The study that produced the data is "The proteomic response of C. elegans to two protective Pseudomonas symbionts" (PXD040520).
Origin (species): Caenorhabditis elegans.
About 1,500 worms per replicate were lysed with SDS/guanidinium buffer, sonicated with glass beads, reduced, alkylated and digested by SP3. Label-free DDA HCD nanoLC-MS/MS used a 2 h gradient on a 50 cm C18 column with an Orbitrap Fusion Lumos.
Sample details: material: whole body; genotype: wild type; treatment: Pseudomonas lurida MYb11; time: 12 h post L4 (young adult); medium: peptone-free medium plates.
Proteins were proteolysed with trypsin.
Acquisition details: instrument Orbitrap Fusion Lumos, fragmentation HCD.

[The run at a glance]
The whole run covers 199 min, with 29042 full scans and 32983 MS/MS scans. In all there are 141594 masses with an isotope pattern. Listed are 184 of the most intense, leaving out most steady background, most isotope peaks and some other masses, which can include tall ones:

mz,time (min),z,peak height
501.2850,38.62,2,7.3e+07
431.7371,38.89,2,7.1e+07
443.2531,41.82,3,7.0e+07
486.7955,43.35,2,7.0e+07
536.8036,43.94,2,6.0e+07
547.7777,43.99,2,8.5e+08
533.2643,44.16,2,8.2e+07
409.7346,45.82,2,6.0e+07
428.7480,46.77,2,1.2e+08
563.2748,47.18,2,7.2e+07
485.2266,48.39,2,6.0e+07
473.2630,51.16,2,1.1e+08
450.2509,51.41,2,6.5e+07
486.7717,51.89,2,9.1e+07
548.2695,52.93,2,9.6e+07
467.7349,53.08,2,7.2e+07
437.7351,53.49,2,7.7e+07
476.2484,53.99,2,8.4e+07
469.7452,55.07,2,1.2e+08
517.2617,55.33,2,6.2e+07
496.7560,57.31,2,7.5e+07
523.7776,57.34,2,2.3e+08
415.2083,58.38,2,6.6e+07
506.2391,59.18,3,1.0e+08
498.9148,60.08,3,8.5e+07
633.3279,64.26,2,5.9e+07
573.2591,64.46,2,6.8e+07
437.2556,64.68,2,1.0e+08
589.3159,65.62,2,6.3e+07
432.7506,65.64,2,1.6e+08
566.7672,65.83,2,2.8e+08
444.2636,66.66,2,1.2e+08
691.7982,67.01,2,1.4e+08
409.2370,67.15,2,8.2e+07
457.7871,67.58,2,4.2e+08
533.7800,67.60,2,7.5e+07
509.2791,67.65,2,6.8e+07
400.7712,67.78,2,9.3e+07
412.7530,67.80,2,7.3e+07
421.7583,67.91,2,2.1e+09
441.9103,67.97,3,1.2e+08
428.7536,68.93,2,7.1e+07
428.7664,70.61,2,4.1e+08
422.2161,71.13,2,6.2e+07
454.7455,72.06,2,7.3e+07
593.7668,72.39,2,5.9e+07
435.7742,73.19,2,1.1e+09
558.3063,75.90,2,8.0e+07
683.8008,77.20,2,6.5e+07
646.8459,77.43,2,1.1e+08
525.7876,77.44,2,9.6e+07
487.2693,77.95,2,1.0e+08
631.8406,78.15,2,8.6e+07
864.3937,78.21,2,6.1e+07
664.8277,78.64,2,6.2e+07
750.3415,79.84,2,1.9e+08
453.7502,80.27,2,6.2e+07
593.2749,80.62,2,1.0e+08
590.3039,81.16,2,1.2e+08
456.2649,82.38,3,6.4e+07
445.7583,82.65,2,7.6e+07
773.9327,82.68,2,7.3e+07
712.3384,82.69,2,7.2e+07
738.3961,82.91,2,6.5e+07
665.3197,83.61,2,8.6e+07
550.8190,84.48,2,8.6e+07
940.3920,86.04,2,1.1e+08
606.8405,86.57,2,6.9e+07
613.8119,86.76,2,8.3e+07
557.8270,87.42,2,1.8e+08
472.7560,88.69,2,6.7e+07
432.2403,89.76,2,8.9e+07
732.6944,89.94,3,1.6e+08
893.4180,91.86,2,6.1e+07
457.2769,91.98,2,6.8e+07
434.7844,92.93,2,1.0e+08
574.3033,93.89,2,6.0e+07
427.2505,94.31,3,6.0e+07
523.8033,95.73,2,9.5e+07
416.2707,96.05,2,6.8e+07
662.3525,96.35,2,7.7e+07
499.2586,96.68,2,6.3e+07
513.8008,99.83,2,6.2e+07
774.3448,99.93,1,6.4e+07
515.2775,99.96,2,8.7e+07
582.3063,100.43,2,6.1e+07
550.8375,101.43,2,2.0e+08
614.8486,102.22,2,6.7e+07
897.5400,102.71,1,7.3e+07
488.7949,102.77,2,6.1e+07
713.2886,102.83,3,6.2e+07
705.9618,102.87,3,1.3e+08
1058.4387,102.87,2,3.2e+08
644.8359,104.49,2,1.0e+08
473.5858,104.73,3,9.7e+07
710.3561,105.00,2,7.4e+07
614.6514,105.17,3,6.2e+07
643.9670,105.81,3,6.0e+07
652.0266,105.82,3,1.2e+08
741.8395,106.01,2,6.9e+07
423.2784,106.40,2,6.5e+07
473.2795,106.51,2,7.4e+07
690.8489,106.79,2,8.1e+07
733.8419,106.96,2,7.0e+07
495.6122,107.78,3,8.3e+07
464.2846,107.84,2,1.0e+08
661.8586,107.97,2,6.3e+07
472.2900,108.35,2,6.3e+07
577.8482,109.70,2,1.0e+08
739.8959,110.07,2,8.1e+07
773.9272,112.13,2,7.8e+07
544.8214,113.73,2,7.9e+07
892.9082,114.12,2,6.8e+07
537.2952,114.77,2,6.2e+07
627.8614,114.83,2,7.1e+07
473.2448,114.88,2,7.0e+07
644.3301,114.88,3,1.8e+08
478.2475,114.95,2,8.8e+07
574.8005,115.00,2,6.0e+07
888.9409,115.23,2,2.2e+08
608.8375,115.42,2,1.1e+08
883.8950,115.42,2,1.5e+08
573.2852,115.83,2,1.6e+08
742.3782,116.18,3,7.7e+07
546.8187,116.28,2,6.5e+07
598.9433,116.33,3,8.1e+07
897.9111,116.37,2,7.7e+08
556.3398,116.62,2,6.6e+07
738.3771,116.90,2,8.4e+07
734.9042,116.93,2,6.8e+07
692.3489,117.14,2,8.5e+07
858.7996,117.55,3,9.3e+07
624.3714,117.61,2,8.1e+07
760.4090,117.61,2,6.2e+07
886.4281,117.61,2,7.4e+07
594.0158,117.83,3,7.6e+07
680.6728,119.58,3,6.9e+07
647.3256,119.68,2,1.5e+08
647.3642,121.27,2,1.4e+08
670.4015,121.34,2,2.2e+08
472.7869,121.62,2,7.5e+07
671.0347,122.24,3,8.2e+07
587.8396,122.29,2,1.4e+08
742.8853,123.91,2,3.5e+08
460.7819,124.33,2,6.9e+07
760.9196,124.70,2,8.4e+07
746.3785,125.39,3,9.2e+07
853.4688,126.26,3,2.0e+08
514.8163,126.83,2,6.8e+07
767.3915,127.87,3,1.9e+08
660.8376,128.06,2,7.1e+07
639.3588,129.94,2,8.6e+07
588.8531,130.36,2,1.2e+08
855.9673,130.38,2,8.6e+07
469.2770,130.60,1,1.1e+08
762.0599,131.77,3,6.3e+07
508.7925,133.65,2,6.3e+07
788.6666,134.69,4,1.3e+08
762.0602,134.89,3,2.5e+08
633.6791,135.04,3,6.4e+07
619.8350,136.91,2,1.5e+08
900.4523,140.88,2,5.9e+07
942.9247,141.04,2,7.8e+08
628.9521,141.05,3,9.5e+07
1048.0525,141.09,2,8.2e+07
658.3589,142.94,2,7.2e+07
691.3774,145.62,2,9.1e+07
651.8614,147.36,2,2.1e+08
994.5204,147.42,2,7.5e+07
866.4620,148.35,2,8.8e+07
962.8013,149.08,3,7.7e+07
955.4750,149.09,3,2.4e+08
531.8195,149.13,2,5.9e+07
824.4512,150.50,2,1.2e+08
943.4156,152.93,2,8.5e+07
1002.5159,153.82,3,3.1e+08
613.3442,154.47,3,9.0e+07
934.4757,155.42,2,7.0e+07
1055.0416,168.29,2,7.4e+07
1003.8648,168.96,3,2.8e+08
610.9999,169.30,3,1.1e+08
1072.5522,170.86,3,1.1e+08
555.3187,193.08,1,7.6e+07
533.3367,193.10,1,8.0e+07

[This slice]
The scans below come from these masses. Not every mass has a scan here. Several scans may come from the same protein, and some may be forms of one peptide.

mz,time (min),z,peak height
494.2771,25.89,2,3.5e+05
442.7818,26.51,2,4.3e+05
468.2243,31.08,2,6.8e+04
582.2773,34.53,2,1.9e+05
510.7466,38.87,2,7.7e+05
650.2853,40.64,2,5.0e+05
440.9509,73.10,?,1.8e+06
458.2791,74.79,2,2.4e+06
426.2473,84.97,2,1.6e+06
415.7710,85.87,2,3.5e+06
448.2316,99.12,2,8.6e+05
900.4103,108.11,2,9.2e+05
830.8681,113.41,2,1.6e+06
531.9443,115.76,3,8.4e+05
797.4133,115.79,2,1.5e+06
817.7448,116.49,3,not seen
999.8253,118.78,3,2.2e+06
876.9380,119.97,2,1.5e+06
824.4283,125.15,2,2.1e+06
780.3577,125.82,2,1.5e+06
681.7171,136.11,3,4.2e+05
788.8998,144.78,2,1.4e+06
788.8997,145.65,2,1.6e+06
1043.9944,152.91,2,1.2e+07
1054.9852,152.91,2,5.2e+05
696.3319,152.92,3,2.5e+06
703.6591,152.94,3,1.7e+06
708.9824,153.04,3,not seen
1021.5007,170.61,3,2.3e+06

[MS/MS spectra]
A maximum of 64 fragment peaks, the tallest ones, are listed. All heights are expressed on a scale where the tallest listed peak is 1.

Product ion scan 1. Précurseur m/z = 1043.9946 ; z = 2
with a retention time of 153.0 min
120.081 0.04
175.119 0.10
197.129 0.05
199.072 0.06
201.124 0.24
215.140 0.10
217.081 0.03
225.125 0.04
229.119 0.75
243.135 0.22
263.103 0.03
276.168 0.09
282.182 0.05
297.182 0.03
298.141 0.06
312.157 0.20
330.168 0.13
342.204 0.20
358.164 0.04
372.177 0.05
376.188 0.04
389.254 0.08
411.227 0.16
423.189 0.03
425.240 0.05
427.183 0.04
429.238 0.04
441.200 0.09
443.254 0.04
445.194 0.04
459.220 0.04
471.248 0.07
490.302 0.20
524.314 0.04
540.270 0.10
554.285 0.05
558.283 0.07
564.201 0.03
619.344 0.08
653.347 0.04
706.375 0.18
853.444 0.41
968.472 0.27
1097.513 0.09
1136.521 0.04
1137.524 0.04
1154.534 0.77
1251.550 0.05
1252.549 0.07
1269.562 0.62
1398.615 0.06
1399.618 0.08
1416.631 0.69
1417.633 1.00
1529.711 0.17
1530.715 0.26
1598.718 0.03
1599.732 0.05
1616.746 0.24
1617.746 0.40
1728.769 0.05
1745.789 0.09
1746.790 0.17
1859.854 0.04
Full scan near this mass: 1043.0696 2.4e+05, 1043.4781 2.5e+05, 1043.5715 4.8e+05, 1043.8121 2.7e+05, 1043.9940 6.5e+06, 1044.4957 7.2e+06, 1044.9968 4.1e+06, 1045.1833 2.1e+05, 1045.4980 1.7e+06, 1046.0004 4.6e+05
Suggested sequence: VEIESLFDGEDFSETLTR - 0.99
Protein: Heat shock 70 kDa protein C (hsp-3, P27420)
Peak identities:
120.081 immonium F
175.119 y1
197.129 int. TL-18
199.072 int. ES-18
201.124 a2
215.140 int. TL
217.081 int. ES
225.125 int. EI-18
229.119 b2
243.135 int. EI
263.103 int. FD
276.168 y2
312.157 int. IES-18
330.168 int. IES
342.204 b3
372.177 int. EIE
376.188 int. LFD
389.254 y3
443.254 a4
471.248 b4
490.302 y4
540.270 b5-18
558.283 b5
619.344 y5
653.347 b6-18
706.375 y6
853.444 y7
968.472 y8
1097.513 y9
1136.521 y10-18
1137.524 y10-18 iso1
1154.534 y10
1251.550 y11-18
1252.549 y11-18 iso1
1269.562 y11
1398.615 y12-18
1399.618 y12-17
1416.631 y12
1417.633 y12 iso1
1529.711 y13
1530.715 y13 iso1
1599.732 y14-17
1616.746 y14
1617.746 y14 iso1
1728.769 y15-17
1745.789 y15
1746.790 y15 iso1

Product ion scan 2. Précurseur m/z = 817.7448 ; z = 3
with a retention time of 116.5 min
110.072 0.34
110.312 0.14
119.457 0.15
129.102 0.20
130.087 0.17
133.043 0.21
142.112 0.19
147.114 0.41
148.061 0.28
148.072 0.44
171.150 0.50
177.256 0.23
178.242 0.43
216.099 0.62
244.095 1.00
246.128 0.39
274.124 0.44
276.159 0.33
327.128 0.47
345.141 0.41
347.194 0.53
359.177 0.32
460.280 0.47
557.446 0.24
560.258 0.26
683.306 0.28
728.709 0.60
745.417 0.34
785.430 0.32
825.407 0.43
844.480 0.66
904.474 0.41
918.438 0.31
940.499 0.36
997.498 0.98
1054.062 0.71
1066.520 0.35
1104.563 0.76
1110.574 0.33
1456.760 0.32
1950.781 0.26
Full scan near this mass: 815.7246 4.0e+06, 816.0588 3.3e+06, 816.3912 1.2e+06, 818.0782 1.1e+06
Suggested sequence: NETLDATHLAEFHQVEGVIAEK - 0.99
Protein: phenylalanine--tRNA ligase (fars-1, Q9GYS8)
Peak identities:
110.072 immonium H
129.102 y1-18
130.087 y1-17
147.114 y1
216.099 a2
244.095 b2
276.159 y2
327.128 b3-18
345.141 b3
347.194 y3
460.280 y4
745.417 y7
785.430 y14^2
844.480 y8
904.474 y16^2
918.438 b16^2
997.498 y18^2
1054.062 y19^2
1066.520 b10
1104.563 y20^2
1456.760 y13

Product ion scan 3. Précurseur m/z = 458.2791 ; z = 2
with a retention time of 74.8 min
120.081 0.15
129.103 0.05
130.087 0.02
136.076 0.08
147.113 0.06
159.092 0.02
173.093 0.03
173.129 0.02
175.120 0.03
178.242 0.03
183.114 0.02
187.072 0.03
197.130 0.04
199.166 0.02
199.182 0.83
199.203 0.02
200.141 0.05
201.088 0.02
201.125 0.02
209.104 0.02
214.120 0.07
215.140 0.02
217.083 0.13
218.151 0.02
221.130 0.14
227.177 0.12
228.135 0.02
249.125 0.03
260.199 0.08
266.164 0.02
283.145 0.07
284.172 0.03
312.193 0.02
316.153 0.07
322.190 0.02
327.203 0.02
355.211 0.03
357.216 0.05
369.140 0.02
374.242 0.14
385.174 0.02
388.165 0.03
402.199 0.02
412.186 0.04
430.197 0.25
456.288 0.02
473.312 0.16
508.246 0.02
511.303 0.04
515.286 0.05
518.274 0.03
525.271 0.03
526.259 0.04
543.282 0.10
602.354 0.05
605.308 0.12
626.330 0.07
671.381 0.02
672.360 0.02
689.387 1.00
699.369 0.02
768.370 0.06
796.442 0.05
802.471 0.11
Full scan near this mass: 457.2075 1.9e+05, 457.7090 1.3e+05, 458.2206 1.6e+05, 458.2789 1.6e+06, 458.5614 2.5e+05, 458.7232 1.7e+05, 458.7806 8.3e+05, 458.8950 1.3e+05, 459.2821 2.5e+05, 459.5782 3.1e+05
Suggested sequence: LISEVNIK - 0.99
Protein: phenylalanine--tRNA ligase (fars-1, Q9GYS8)
Peak identities:
129.103 y1-18
130.087 y1-17
147.113 y1
173.129 int. IS-28
183.114 int. IS-18
199.182 a2
200.141 int. NI-28
201.125 int. IS
214.120 int. VN
217.083 int. SE
227.177 b2
228.135 int. NI
260.199 y2
316.153 int. SEV
327.203 int. VNI
357.216 y3-17
374.242 y3
430.197 int. SEVN
456.288 y4-17
473.312 y4
602.354 y5
671.381 y6-18
672.360 y6-17
689.387 y6
802.471 y7

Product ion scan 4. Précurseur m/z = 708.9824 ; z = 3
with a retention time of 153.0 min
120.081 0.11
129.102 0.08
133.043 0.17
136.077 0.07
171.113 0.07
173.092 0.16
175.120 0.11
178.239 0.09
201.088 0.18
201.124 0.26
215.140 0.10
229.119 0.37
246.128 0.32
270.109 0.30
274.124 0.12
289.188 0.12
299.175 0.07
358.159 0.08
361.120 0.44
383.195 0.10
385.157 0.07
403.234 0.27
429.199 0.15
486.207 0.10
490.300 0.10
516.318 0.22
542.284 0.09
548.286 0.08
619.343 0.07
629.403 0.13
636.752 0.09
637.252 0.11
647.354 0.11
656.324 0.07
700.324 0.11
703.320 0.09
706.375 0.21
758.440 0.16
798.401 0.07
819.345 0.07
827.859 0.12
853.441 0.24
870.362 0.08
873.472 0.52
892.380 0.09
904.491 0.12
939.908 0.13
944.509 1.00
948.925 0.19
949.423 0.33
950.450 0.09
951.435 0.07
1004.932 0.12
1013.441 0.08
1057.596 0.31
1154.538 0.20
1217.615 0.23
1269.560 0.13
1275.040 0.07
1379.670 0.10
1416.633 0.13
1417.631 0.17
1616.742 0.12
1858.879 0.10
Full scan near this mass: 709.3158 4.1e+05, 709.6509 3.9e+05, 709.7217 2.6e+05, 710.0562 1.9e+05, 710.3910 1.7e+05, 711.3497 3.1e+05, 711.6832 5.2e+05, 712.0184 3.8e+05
Compared with scan 1, the neutral mass is about 37.95 Da heavier. Recurring here: that scan's y4, y5, y6, y7, y10, y11, y12 and y14.
Suggested sequence: VEIESLFDGEDFSETLTR, carrying a calcium ion in place of two protons (+37.947 Da) at an undetermined site - 0.90
Protein: Heat shock 70 kDa protein C (hsp-3, P27420)
Peak identities:
120.081 immonium F
175.120 y1
201.124 a2
229.119 b2
490.300 y4
619.343 y5
706.375 y6
853.441 y7
892.380 y15^2
939.908 y16-18^2
948.925 y16^2
949.423 y16^2 iso1
1004.932 y17-17^2
1013.441 y17^2
1154.538 y10
1269.560 y11
1416.633 y12
1417.631 y12 iso1
1616.742 y14

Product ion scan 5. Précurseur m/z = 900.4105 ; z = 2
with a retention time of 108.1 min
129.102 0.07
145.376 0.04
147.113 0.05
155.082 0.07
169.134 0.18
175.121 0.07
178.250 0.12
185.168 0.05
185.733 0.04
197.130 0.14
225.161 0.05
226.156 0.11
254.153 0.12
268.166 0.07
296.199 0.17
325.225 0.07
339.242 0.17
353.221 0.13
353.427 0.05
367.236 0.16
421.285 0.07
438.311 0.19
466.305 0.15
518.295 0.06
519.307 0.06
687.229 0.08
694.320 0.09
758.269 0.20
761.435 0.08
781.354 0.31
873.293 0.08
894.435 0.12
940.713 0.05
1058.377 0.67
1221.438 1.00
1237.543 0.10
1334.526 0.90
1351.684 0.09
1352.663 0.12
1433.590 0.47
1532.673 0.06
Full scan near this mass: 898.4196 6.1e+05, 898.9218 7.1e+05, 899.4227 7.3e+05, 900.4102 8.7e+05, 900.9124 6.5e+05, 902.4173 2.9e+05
Suggested sequence: unassigned

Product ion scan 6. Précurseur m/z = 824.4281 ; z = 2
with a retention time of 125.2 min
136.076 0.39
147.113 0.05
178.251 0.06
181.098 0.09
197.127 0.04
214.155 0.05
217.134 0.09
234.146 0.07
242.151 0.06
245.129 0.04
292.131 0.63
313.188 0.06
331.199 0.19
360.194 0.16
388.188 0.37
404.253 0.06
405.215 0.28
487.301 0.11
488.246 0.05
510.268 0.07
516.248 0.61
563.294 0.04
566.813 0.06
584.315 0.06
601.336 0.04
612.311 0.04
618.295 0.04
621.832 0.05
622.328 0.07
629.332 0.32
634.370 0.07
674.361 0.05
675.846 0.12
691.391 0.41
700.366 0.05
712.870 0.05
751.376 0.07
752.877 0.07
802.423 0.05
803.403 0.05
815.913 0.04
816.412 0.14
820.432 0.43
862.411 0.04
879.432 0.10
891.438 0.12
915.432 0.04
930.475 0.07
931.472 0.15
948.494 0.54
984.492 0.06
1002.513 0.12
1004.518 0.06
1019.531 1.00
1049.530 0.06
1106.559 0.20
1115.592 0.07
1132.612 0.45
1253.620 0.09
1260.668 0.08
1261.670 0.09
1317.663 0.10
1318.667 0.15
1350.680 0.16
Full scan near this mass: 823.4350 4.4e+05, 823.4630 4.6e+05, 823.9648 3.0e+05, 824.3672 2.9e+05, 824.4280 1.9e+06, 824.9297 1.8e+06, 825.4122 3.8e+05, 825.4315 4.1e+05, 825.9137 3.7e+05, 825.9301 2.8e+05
Suggested sequence: [-17.0265]-QLYQLAQEGFRPSK - 0.99
Protein: phenylalanine--tRNA ligase (fars-1, Q9GYS8)
Peak identities:
136.076 immonium Y
147.113 y1
197.127 a2
214.155 int. QL-28
234.146 y2
242.151 int. QL
292.131 int. YQ
313.188 y3-18
331.199 y3
360.194 a3
388.188 b3
405.215 int. LYQ
487.301 y4
510.268 y9^2
516.248 b4
566.813 y10^2
601.336 a5
612.311 b5-17
621.832 y11-18^2
622.328 y11-17^2
629.332 b5
634.370 y5
674.361 y6-17
691.391 y6
700.366 b6
751.376 b13^2
802.423 y7-18
803.403 y7-17
815.913 prec-17^2
820.432 y7
930.475 y8-18
931.472 y8-17
948.494 y8
1002.513 y9-17
1019.531 y9
1115.592 y10-17
1132.612 y10
1260.668 y11
1261.670 y11 iso1
1317.663 b11
1318.667 b11 iso1

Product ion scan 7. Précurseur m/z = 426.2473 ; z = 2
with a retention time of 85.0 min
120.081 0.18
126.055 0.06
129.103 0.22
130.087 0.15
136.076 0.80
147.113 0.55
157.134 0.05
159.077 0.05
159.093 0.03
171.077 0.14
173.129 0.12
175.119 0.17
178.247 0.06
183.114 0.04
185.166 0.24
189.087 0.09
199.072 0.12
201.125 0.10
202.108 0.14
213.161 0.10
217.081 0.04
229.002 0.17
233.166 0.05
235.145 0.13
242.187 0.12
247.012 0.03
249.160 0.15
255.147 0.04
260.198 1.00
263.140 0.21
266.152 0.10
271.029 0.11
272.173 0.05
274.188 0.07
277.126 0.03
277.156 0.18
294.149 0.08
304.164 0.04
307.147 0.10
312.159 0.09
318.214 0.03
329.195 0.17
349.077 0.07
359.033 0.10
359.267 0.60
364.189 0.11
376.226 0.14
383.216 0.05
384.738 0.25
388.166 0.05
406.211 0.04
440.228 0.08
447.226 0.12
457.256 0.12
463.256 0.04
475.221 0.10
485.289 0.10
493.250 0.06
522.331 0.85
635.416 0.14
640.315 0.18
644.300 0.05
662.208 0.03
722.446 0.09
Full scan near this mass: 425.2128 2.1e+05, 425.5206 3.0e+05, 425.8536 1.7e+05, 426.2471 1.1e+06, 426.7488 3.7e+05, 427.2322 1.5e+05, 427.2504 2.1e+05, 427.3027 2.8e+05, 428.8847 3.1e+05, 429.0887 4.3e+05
Suggested sequence: ESLYVLK - 0.99
Protein: WD_REPEATS_REGION domain-containing protein (dyci-1, O45087)
Peak identities:
129.103 y1-18
130.087 y1-17
136.076 immonium Y
147.113 y1
173.129 int. SL-28
183.114 int. SL-18
185.166 int. VL-28
189.087 a2
199.072 b2-18
201.125 int. SL
213.161 int. VL
217.081 b2
235.145 int. YV-28
242.187 y2-18
249.160 int. LY-28
260.198 y2
263.140 int. YV
277.156 int. LY
312.159 b3-18
318.214 y5^2
359.267 y3
364.189 int. SLY
376.226 int. LYV
463.256 int. SLYV
475.221 b4-18
522.331 y4
635.416 y5
722.446 y6

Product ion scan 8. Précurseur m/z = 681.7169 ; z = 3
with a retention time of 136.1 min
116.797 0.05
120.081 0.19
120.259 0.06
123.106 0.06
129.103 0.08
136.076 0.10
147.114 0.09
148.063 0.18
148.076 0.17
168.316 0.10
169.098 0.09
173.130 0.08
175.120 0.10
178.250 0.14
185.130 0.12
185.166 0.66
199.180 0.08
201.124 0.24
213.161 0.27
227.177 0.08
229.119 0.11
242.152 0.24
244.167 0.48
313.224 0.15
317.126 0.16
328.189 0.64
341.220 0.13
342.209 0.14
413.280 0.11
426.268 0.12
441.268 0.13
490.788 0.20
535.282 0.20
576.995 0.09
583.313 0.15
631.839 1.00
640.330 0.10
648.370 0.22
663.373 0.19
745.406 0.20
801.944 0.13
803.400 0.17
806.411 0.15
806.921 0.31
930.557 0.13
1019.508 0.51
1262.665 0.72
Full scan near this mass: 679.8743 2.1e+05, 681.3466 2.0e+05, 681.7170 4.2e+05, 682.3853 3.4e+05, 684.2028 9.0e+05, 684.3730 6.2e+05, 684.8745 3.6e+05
Suggested sequence: LVDIIAGVPSDYKDSLLPK - 0.90
Protein: Elongator complex protein 3 (elpc-3, Q23651)
Peak identities:
129.103 y1-18
136.076 immonium Y
147.114 y1
173.130 int. SL-28
185.130 int. IA
185.166 a2
199.180 int. II-28
201.124 int. SL
213.161 b2
227.177 int. II
229.119 int. DI
242.152 int. IAG
244.167 y2
328.189 b3
341.220 int. IAGV
413.280 a4
441.268 b4
583.313 y10^2
631.839 y11^2
745.406 y14^2
801.944 y15^2
1262.665 y11

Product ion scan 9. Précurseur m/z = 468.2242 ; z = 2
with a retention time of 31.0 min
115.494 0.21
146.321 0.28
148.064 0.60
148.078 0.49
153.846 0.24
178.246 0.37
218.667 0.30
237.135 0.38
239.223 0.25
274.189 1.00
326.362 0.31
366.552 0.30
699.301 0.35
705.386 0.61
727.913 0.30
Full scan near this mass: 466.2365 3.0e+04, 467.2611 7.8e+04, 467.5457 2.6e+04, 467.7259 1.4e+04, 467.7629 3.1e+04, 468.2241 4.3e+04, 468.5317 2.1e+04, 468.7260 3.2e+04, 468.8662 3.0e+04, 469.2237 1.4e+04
Suggested sequence: VHM[+15.9949]YDVR - 0.90
Protein: WD_REPEATS_REGION domain-containing protein (dyci-1, O45087)
Peak identities:
237.135 b2
274.189 y2
699.301 y5

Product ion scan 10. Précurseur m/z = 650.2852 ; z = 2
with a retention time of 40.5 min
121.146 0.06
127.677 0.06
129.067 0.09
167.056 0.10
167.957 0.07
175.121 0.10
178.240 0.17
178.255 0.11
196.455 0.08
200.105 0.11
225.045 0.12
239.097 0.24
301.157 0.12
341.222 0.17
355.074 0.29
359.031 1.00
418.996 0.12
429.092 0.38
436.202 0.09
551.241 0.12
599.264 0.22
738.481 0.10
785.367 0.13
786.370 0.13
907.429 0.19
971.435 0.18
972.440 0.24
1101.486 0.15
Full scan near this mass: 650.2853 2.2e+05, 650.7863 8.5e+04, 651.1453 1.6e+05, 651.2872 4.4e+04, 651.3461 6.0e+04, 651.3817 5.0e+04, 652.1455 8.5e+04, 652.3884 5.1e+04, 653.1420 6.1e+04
Suggested sequence: AGAEGESVYM[+15.9949]NR - 0.99
Protein: WD_REPEATS_REGION domain-containing protein (dyci-1, O45087)
Peak identities:
129.067 b2
175.121 y1
200.105 b3
436.202 y3
599.264 y4
785.367 y6
786.370 y6 iso1
971.435 y8

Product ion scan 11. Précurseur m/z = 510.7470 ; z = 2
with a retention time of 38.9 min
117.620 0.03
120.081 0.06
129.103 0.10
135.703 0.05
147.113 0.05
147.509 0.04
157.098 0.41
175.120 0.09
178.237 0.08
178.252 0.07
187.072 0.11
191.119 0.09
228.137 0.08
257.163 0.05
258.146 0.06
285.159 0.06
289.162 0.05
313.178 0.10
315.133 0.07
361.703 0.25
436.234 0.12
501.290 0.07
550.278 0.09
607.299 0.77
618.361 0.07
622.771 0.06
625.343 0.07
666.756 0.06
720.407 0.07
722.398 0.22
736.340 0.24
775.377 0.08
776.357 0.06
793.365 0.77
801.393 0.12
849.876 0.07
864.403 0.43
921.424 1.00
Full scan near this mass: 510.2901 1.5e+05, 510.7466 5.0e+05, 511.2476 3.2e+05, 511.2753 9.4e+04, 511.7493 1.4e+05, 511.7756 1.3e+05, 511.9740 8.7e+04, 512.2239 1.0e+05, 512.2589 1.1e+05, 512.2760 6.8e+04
Suggested sequence: VGAGEGNFNR - 0.99
Protein: Argonaute protein hrde-1 (hrde-1, Q09249)
Peak identities:
120.081 immonium F
129.103 a2
157.098 b2
175.120 y1
187.072 int. GE
228.137 b3
257.163 a4
285.159 b4
289.162 y2
315.133 int. GAGE
436.234 y3
550.278 y4
607.299 y5
736.340 y6
793.365 y7
864.403 y8
921.424 y9

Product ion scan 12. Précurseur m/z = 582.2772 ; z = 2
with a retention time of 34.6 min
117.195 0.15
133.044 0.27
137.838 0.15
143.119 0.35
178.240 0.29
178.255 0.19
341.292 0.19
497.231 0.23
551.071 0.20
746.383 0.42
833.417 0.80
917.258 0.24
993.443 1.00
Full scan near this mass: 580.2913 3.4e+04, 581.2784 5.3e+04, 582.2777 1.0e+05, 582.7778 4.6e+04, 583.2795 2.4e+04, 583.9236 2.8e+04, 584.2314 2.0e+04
Suggested sequence: AVC[+57.0215]SNNETLR - 0.90
Protein: Argonaute protein hrde-1 (hrde-1, Q09249)
Peak identities:
133.044 immonium C(cam)
143.119 a2
497.231 y8^2
746.383 y6
833.417 y7
993.443 y8

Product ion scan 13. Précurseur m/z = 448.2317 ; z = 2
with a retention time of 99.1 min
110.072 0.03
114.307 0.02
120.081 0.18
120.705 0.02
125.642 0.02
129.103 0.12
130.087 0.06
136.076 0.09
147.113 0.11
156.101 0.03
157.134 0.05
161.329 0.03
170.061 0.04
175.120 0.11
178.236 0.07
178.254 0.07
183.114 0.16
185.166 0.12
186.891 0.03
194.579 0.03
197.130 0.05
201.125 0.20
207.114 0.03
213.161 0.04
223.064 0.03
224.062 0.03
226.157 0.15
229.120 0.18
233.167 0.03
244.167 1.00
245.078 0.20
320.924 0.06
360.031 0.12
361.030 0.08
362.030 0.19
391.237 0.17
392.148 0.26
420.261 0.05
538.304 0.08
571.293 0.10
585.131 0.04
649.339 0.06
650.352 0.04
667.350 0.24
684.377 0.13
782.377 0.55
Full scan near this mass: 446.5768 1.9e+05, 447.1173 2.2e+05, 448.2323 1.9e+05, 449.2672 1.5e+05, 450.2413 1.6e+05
Suggested sequence: LDEFFPK - 0.99
Protein: Argonaute protein hrde-1 (hrde-1, Q09249)
Peak identities:
120.081 immonium F
129.103 y1-18
130.087 y1-17
147.113 y1
201.125 a2
226.157 y2-18
229.120 b2
244.167 y2
245.078 int. DE
391.237 y3
392.148 int. DEF
538.304 y4
649.339 y5-18
667.350 y5
782.377 y6

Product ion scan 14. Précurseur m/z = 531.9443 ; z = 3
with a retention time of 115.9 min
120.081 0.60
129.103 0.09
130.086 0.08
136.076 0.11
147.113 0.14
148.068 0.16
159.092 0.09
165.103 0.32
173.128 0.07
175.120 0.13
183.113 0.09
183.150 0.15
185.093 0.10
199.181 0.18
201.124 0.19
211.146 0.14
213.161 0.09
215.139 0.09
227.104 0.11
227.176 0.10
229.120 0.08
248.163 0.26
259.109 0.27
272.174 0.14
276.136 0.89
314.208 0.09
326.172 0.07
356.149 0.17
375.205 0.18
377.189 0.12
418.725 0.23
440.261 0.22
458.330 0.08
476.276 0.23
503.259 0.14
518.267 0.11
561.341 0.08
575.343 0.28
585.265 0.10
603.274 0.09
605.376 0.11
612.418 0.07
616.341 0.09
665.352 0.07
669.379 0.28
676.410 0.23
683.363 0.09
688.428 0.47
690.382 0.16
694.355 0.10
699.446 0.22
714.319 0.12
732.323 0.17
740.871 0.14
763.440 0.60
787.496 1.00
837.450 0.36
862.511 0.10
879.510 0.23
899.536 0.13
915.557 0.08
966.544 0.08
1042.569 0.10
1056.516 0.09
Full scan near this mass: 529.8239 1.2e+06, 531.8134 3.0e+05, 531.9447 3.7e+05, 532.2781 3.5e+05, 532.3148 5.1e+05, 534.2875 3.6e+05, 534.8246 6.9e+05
Suggested sequence: QFTPEEVSAM[+15.9949]VLVK - 0.99
Protein: Heat shock 70 kDa protein C (hsp-3, P27420)
Peak identities:
120.081 immonium F
129.103 y1-18
130.086 y1-17
147.113 y1
259.109 b2-17
276.136 b2
356.149 int. PEE
377.189 b3
458.330 y4
585.265 b5-18
603.274 b5
605.376 y5
676.410 y6
699.446 y7-64
714.319 b6-18
732.323 b6
763.440 y7
862.511 y8

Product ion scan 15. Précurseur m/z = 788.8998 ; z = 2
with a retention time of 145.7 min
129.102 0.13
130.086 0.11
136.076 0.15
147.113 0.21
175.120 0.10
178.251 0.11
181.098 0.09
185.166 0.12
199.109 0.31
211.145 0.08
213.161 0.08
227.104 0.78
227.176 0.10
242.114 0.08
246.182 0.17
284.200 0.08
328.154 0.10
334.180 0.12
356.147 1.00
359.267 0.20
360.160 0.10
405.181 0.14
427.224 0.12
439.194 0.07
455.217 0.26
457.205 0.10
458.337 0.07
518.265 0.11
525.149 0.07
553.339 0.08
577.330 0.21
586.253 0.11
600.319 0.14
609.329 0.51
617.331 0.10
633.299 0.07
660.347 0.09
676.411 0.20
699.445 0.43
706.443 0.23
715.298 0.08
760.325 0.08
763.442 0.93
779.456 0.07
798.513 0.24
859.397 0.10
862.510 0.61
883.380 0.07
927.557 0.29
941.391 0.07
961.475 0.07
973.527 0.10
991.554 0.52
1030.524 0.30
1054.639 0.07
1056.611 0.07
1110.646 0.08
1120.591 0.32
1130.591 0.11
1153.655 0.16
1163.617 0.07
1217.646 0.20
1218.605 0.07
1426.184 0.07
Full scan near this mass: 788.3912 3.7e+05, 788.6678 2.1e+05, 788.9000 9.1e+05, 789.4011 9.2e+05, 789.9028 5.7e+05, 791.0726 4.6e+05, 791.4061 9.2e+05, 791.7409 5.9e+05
Relative to scan 14, the neutral mass is about 17.03 Da lighter. Shared peaks include that scan's y1, y4, y6, y7 and y8. Shifted by that mass: that scan's b3 to 360.160, b5 to 586.253, b6 to 715.298.
Suggested sequence: [-17.0265]-QFTPEEVSAM[+15.9949]VLVK - 0.99
Protein: Heat shock 70 kDa protein C (hsp-3, P27420)
Peak identities:
129.102 y1-18
130.086 y1-17
147.113 y1
246.182 y2
328.154 int. TPE
356.147 int. PEE
359.267 y3
360.160 b3
405.181 int. VSAM[+15.9949]
439.194 b4-18
455.217 int. PEEV
458.337 y4
577.330 y11-64^2
586.253 b5
600.319 y11-18^2
609.329 y11^2
676.411 y6
699.445 y7-64
715.298 b6
763.442 y7
798.513 y8-64
862.510 y8
883.380 b8-18
927.557 y9-64
991.554 y9
1120.591 y10
1153.655 y11-64
1217.646 y11

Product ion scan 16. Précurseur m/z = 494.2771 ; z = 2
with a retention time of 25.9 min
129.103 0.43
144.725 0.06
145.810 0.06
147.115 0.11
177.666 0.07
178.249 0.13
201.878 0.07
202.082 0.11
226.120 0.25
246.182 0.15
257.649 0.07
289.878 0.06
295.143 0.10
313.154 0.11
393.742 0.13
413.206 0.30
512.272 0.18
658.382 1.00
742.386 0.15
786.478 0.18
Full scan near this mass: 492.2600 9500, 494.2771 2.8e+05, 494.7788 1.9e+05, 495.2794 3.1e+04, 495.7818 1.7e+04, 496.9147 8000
Suggested sequence: SNKPSVEVK - 0.99
Protein: Heat shock 70 kDa protein C (hsp-3, P27420)
Peak identities:
129.103 y1-18
147.115 y1
202.082 b2
246.182 y2
313.154 b3-17
393.742 y7^2
413.206 int. PSVE
512.272 int. PSVEV
658.382 y6
742.386 b7
786.478 y7

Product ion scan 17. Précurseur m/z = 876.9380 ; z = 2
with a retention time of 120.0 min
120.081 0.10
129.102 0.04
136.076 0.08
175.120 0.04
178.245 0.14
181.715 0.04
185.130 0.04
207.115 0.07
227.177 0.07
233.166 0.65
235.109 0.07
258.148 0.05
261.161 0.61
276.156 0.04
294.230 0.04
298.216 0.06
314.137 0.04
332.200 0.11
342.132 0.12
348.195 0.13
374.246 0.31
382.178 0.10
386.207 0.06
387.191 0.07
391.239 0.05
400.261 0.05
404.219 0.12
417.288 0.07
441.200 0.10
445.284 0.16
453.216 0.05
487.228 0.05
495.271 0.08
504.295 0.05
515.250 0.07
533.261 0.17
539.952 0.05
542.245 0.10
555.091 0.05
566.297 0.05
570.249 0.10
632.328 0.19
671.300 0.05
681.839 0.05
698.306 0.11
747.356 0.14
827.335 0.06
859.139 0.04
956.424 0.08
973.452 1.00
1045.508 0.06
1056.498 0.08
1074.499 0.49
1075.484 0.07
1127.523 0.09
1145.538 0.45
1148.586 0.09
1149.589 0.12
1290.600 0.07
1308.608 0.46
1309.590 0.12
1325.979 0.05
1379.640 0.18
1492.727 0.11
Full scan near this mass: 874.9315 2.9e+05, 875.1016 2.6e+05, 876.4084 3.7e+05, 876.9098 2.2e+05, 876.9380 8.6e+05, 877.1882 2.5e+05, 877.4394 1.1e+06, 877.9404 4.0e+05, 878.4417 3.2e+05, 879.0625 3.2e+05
Suggested sequence: FILAYATPEDVEQEK - 0.99
Protein: Ground-like domain-containing protein (grd-6, A0A3P6MY87)
Peak identities:
120.081 immonium F
129.102 y1-18
136.076 immonium Y
185.130 int. LA
207.115 int. AY-28
227.177 int. IL
233.166 a2
235.109 int. AY
258.148 y2-18
261.161 b2
276.156 y2
298.216 int. ILA
342.132 int. PED
348.195 int. LAY
374.246 b3
386.207 y3-18
387.191 y3-17
404.219 y3
417.288 a4
441.200 int. PEDV
445.284 b4
487.228 y8^2
515.250 y4-18
533.261 y4
632.328 y5
698.306 int. PEDVEQ
747.356 y6
956.424 y8-17
973.452 y8
1056.498 y9-18
1074.499 y9
1127.523 y10-18
1145.538 y10
1290.600 y11-18
1308.608 y11
1379.640 y12
1492.727 y13

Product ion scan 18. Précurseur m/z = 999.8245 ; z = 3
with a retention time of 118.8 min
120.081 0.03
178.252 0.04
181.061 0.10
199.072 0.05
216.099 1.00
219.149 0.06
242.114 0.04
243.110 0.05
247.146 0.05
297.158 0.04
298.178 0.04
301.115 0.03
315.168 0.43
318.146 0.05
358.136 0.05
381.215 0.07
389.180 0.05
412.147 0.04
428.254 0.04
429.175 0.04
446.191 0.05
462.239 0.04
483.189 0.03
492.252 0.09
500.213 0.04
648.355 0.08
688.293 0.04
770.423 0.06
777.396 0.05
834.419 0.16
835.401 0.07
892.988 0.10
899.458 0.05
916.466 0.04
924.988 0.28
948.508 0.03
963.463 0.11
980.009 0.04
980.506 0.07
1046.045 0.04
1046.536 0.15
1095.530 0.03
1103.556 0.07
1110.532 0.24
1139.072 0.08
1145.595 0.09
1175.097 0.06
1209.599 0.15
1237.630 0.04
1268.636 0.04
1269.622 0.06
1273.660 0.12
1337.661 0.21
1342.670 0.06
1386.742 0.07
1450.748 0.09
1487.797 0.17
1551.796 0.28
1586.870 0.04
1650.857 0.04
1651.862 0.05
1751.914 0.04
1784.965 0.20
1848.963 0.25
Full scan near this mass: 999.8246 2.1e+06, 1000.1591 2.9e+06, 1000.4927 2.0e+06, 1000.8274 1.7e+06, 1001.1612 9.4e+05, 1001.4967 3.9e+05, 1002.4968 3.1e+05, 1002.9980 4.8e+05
Suggested sequence: SQVFSTAADNQPTVTIQVFEGERPM[+15.9949]TK - 0.99
Protein: Heat shock 70 kDa protein C (hsp-3, P27420)
Peak identities:
120.081 immonium F
199.072 b2-17
216.099 b2
219.149 int. VF-28
243.110 int. NQ
247.146 int. VF
297.158 b3-18
298.178 int. PTV
301.115 int. ADN
315.168 b3
358.136 int. DNQ
428.254 y4-64
429.175 int. ADNQ
462.239 b4
492.252 y4
648.355 y5
770.423 y7-64
777.396 y6
834.419 y7
892.988 y16-64^2
916.466 y16-17^2
924.988 y16^2
963.463 y8
980.009 y17-18^2
980.506 y17-17^2
1046.045 y18^2
1046.536 y9-64
1103.556 y19^2
1110.532 y9
1139.072 y20^2
1209.599 y10
1268.636 y23^2
1273.660 y11-64
1337.661 y11
1386.742 y12-64
1450.748 y12
1487.797 y13-64
1551.796 y13
1586.870 y14-64
1650.857 y14
1651.862 y14 iso1
1751.914 y15
1784.965 y16-64
1848.963 y16

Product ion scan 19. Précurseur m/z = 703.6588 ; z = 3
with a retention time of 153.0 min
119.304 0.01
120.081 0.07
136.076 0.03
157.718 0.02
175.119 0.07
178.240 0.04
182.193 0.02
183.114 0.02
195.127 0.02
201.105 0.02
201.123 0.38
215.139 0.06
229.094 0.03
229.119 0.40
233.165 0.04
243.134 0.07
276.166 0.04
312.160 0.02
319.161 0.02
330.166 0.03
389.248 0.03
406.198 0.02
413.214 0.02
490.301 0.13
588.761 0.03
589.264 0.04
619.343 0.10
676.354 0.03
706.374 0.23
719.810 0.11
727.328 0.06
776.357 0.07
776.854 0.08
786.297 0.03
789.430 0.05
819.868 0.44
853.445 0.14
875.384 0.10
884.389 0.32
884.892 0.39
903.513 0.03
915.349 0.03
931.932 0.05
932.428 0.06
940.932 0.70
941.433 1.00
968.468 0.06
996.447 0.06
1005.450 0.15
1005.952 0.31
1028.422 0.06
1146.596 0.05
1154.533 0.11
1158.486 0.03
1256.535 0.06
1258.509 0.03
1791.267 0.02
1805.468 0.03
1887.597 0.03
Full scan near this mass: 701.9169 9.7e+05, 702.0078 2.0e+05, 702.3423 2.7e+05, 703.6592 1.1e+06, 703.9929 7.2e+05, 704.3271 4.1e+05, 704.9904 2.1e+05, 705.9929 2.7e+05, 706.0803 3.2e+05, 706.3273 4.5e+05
Compared with scan 1, the neutral mass is about 21.98 Da heavier. Shared peaks include that scan's y2, y3, y4, y5, y6, y7, y8 and y10.
Suggested sequence: VEIESLFDGEDFSETLTR with a sodium ion in place of a proton (+21.982 Da) (unlocalised) - 0.90
Protein: Heat shock 70 kDa protein C (hsp-3, P27420)
Peak identities:
120.081 immonium F
175.119 y1
195.127 y3^2
201.123 a2
215.139 int. TL
229.119 b2
243.134 int. EI
276.166 y2
330.166 int. IES
389.248 y3
490.301 y4
619.343 y5
706.374 y6
719.810 y12^2
776.357 y13^2
776.854 y13^2 iso1
819.868 y14^2
853.445 y7
875.384 y15-18^2
884.389 y15^2
884.892 y15^2 iso1
931.932 y16-18^2
932.428 y16-17^2
940.932 y16^2
941.433 y16^2 iso1
968.468 y8
996.447 y17-18^2
1005.450 y17^2
1005.952 y17^2 iso1
1154.533 y10
1256.535 b11

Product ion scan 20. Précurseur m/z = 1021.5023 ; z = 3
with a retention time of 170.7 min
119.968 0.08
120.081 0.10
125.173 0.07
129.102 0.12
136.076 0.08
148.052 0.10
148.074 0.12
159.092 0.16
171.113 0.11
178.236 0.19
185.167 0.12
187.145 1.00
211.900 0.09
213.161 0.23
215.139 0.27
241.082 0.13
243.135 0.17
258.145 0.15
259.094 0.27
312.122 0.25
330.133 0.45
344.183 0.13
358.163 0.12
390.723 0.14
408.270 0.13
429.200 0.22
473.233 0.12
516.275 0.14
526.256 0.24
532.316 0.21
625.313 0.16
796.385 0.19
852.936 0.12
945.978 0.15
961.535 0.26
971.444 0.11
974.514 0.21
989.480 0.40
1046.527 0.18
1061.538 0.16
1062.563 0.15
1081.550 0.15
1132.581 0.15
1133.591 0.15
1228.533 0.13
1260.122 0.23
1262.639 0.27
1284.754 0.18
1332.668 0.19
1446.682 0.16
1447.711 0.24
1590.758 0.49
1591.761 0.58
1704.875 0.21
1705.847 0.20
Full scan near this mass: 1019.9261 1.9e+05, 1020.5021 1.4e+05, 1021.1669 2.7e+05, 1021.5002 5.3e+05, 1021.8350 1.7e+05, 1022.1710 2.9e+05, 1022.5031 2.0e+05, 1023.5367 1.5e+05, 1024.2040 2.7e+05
Suggested sequence: TIEEAVEEAISWLGSNAEASAEELKEQK isolated at M+1 - 0.50; else TIEEAVEEAISWLGSN[+0.9840]AEASAEELKEQK - 0.35
Protein: Heat shock 70 kDa protein C (hsp-3, P27420)
Peak identities for the first candidate:
129.102 y1-18
159.092 immonium W
187.145 a2
215.139 b2
258.145 y2-17
312.122 int. EEA-18
330.133 int. EEA
344.183 b3
358.163 int. VEE
429.200 int. EEAV
473.233 b4
526.256 b5-18
532.316 y4
625.313 b6-18
974.514 y8
1061.538 y9
1132.581 y10
1133.591 y10 iso1
1332.668 y12
1446.682 y13
1590.758 y15
1591.761 y15 iso1

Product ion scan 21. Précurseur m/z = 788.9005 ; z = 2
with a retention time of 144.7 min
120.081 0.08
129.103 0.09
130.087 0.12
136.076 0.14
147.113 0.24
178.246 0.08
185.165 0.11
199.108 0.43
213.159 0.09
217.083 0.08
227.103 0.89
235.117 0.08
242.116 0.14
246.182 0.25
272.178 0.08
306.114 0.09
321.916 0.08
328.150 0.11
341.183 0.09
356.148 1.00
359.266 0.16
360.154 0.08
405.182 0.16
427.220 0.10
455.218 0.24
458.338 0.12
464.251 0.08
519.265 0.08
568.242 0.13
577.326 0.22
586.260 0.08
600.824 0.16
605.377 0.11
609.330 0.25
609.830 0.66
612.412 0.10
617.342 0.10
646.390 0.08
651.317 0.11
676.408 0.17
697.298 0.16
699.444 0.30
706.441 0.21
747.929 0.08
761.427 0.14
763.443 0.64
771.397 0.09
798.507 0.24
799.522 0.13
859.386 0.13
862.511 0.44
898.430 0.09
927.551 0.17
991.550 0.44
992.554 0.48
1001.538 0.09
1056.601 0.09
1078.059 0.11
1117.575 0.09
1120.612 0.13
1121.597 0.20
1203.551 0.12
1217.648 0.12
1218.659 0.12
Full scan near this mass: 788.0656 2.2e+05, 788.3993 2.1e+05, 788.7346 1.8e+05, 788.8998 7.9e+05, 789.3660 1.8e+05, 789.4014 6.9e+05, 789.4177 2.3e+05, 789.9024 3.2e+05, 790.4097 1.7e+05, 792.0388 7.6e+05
Same precursor as scan 15. Shared peaks include scan 15's y3, y4, y6, y7, y8, y9, y11 and y11^2.
Suggested sequence: [-17.0265]-QFTPEEVSAM[+15.9949]VLVK - 0.99
Protein: Heat shock 70 kDa protein C (hsp-3, P27420)
Peak identities:
120.081 immonium F
129.103 y1-18
130.087 y1-17
147.113 y1
246.182 y2
306.114 int. SAM[+15.9949]
328.150 int. TPE
356.148 int. PEE
359.266 y3
360.154 b3
405.182 int. VSAM[+15.9949]
455.218 int. PEEV
458.338 y4
568.242 b5-18
577.326 y11-64^2
586.260 b5
605.377 y5
609.330 y11^2
612.412 y6-64
676.408 y6
699.444 y7-64
763.443 y7
798.507 y8-64
862.511 y8
927.551 y9-64
991.550 y9
992.554 y9 iso1
1056.601 y10-64
1217.648 y11
1218.659 y11 iso1

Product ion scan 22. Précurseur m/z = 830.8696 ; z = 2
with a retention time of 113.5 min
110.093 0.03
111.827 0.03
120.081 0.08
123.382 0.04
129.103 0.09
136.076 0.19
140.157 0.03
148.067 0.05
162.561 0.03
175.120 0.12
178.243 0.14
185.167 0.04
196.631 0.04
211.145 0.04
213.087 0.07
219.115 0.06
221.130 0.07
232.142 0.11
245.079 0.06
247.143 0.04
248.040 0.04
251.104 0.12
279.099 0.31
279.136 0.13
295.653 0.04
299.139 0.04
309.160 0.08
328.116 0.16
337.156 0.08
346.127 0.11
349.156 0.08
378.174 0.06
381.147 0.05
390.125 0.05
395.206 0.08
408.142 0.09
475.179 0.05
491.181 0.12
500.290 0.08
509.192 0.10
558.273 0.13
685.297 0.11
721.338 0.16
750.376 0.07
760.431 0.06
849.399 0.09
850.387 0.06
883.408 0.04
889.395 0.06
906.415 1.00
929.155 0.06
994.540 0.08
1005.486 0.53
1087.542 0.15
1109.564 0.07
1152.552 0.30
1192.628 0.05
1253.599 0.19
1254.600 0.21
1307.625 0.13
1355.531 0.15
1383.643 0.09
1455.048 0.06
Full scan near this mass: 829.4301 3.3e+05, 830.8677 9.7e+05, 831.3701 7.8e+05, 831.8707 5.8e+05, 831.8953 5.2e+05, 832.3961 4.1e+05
Suggested sequence: YDETFVGQYYYGR - 0.99
Protein: Ground-like domain-containing protein (grd-6, A0A3P6MY87)
Peak identities:
120.081 immonium F
136.076 immonium Y
175.120 y1
232.142 y2
245.079 int. DE
251.104 a2
279.099 b2
328.116 int. DET-18
346.127 int. DET
395.206 y3
408.142 b3
491.181 b4-18
509.192 b4
558.273 y4
721.338 y5
849.399 y6
889.395 y7-17
906.415 y7
1005.486 y8
1152.552 y9
1253.599 y10
1254.600 y10 iso1

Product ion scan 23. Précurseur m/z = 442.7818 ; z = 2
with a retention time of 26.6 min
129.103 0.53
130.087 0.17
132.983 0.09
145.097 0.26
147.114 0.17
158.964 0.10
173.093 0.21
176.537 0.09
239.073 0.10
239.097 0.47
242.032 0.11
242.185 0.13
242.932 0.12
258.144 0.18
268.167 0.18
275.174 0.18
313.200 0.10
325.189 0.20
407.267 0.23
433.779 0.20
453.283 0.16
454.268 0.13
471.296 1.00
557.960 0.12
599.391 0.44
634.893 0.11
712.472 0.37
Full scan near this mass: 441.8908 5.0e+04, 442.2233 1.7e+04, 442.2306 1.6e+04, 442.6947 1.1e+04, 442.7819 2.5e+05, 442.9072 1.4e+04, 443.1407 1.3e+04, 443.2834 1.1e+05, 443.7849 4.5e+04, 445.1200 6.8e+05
Suggested sequence: ATLKPVQK - 0.99
Protein: Heat shock 70 kDa protein C (hsp-3, P27420) (or a close relative)
Peak identities:
129.103 y1-18
130.087 y1-17
145.097 a2
147.114 y1
173.093 b2
258.144 y2-17
268.167 b3-18
275.174 y2
325.189 int. PVQ
407.267 y7^2
433.779 prec-18^2
453.283 y4-18
454.268 y4-17
471.296 y4
599.391 y5
712.472 y6

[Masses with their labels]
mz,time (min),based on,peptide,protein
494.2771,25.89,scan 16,SNKPSVEVK,hsp-3
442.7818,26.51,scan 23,ATLKPVQK,hsp-3 (or a close relative)
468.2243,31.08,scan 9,VHM[+15.9949]YDVR,dyci-1
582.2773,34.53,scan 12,AVC[+57.0215]SNNETLR,hrde-1
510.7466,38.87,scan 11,VGAGEGNFNR,hrde-1
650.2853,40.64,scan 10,AGAEGESVYM[+15.9949]NR,dyci-1
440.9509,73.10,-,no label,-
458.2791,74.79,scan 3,LISEVNIK,fars-1
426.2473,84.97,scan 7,ESLYVLK,dyci-1
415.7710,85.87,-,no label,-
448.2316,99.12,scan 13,LDEFFPK,hrde-1
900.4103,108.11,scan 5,no label,-
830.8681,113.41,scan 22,YDETFVGQYYYGR,grd-6
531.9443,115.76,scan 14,QFTPEEVSAM[+15.9949]VLVK,hsp-3
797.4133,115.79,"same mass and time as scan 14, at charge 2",QFTPEEVSAM[+15.9949]VLVK,hsp-3
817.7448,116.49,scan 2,NETLDATHLAEFHQVEGVIAEK,fars-1
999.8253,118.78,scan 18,SQVFSTAADNQPTVTIQVFEGERPM[+15.9949]TK,hsp-3
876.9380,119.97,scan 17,FILAYATPEDVEQEK,grd-6
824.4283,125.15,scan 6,[-17.0265]-QLYQLAQEGFRPSK,fars-1
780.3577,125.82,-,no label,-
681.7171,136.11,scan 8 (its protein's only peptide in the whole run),LVDIIAGVPSDYKDSLLPK,elpc-3 (rests on one peptide)
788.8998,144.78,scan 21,[-17.0265]-QFTPEEVSAM[+15.9949]VLVK,hsp-3
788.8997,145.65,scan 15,[-17.0265]-QFTPEEVSAM[+15.9949]VLVK,hsp-3
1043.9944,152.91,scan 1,VEIESLFDGEDFSETLTR,hsp-3
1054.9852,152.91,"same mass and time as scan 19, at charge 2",VEIESLFDGEDFSETLTR with a sodium ion in place of a proton (+21.982 Da) (unlocalised),hsp-3
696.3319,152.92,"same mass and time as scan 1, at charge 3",VEIESLFDGEDFSETLTR,hsp-3
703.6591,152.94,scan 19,VEIESLFDGEDFSETLTR with a sodium ion in place of a proton (+21.982 Da) (unlocalised),hsp-3
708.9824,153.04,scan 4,"VEIESLFDGEDFSETLTR, carrying a calcium ion in place of two protons (+37.947 Da) at an undetermined site",hsp-3
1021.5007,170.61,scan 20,TIEEAVEEAISWLGSNAEASAEELKEQK isolated at M+1 (uncertain),hsp-3

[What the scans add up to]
- Scans 1, 4, 14, 15, 16, 18, 19, 20, 21 and 23: 6 peptides of Heat shock 70 kDa protein C (hsp-3, P27420). These scans cover residues 129-137, 144-157, 312-329, 342-349, 453-479 and 598-625 of its 661 residues. 1 of the peptides could also come from a close relative.
- Scans 2, 3 and 6: 3 peptides of phenylalanine--tRNA ligase (fars-1, Q9GYS8). These scans cover residues 220-227, 391-404 and 414-435 of its 552 residues.
- Scans 7, 9 and 10: 3 peptides of WD_REPEATS_REGION domain-containing protein (dyci-1, O45087). These scans cover residues 574-585 and 604-617 of its 643 residues.
- Scans 11, 12 and 13: 3 peptides of Argonaute protein hrde-1 (hrde-1, Q09249). These scans cover residues 727-736, 802-808 and 829-838 of its 1032 residues.
- Scans 17 and 22: 2 peptides of Ground-like domain-containing protein (grd-6, A0A3P6MY87). These scans cover residues 460-472 and 568-582 of its 614 residues.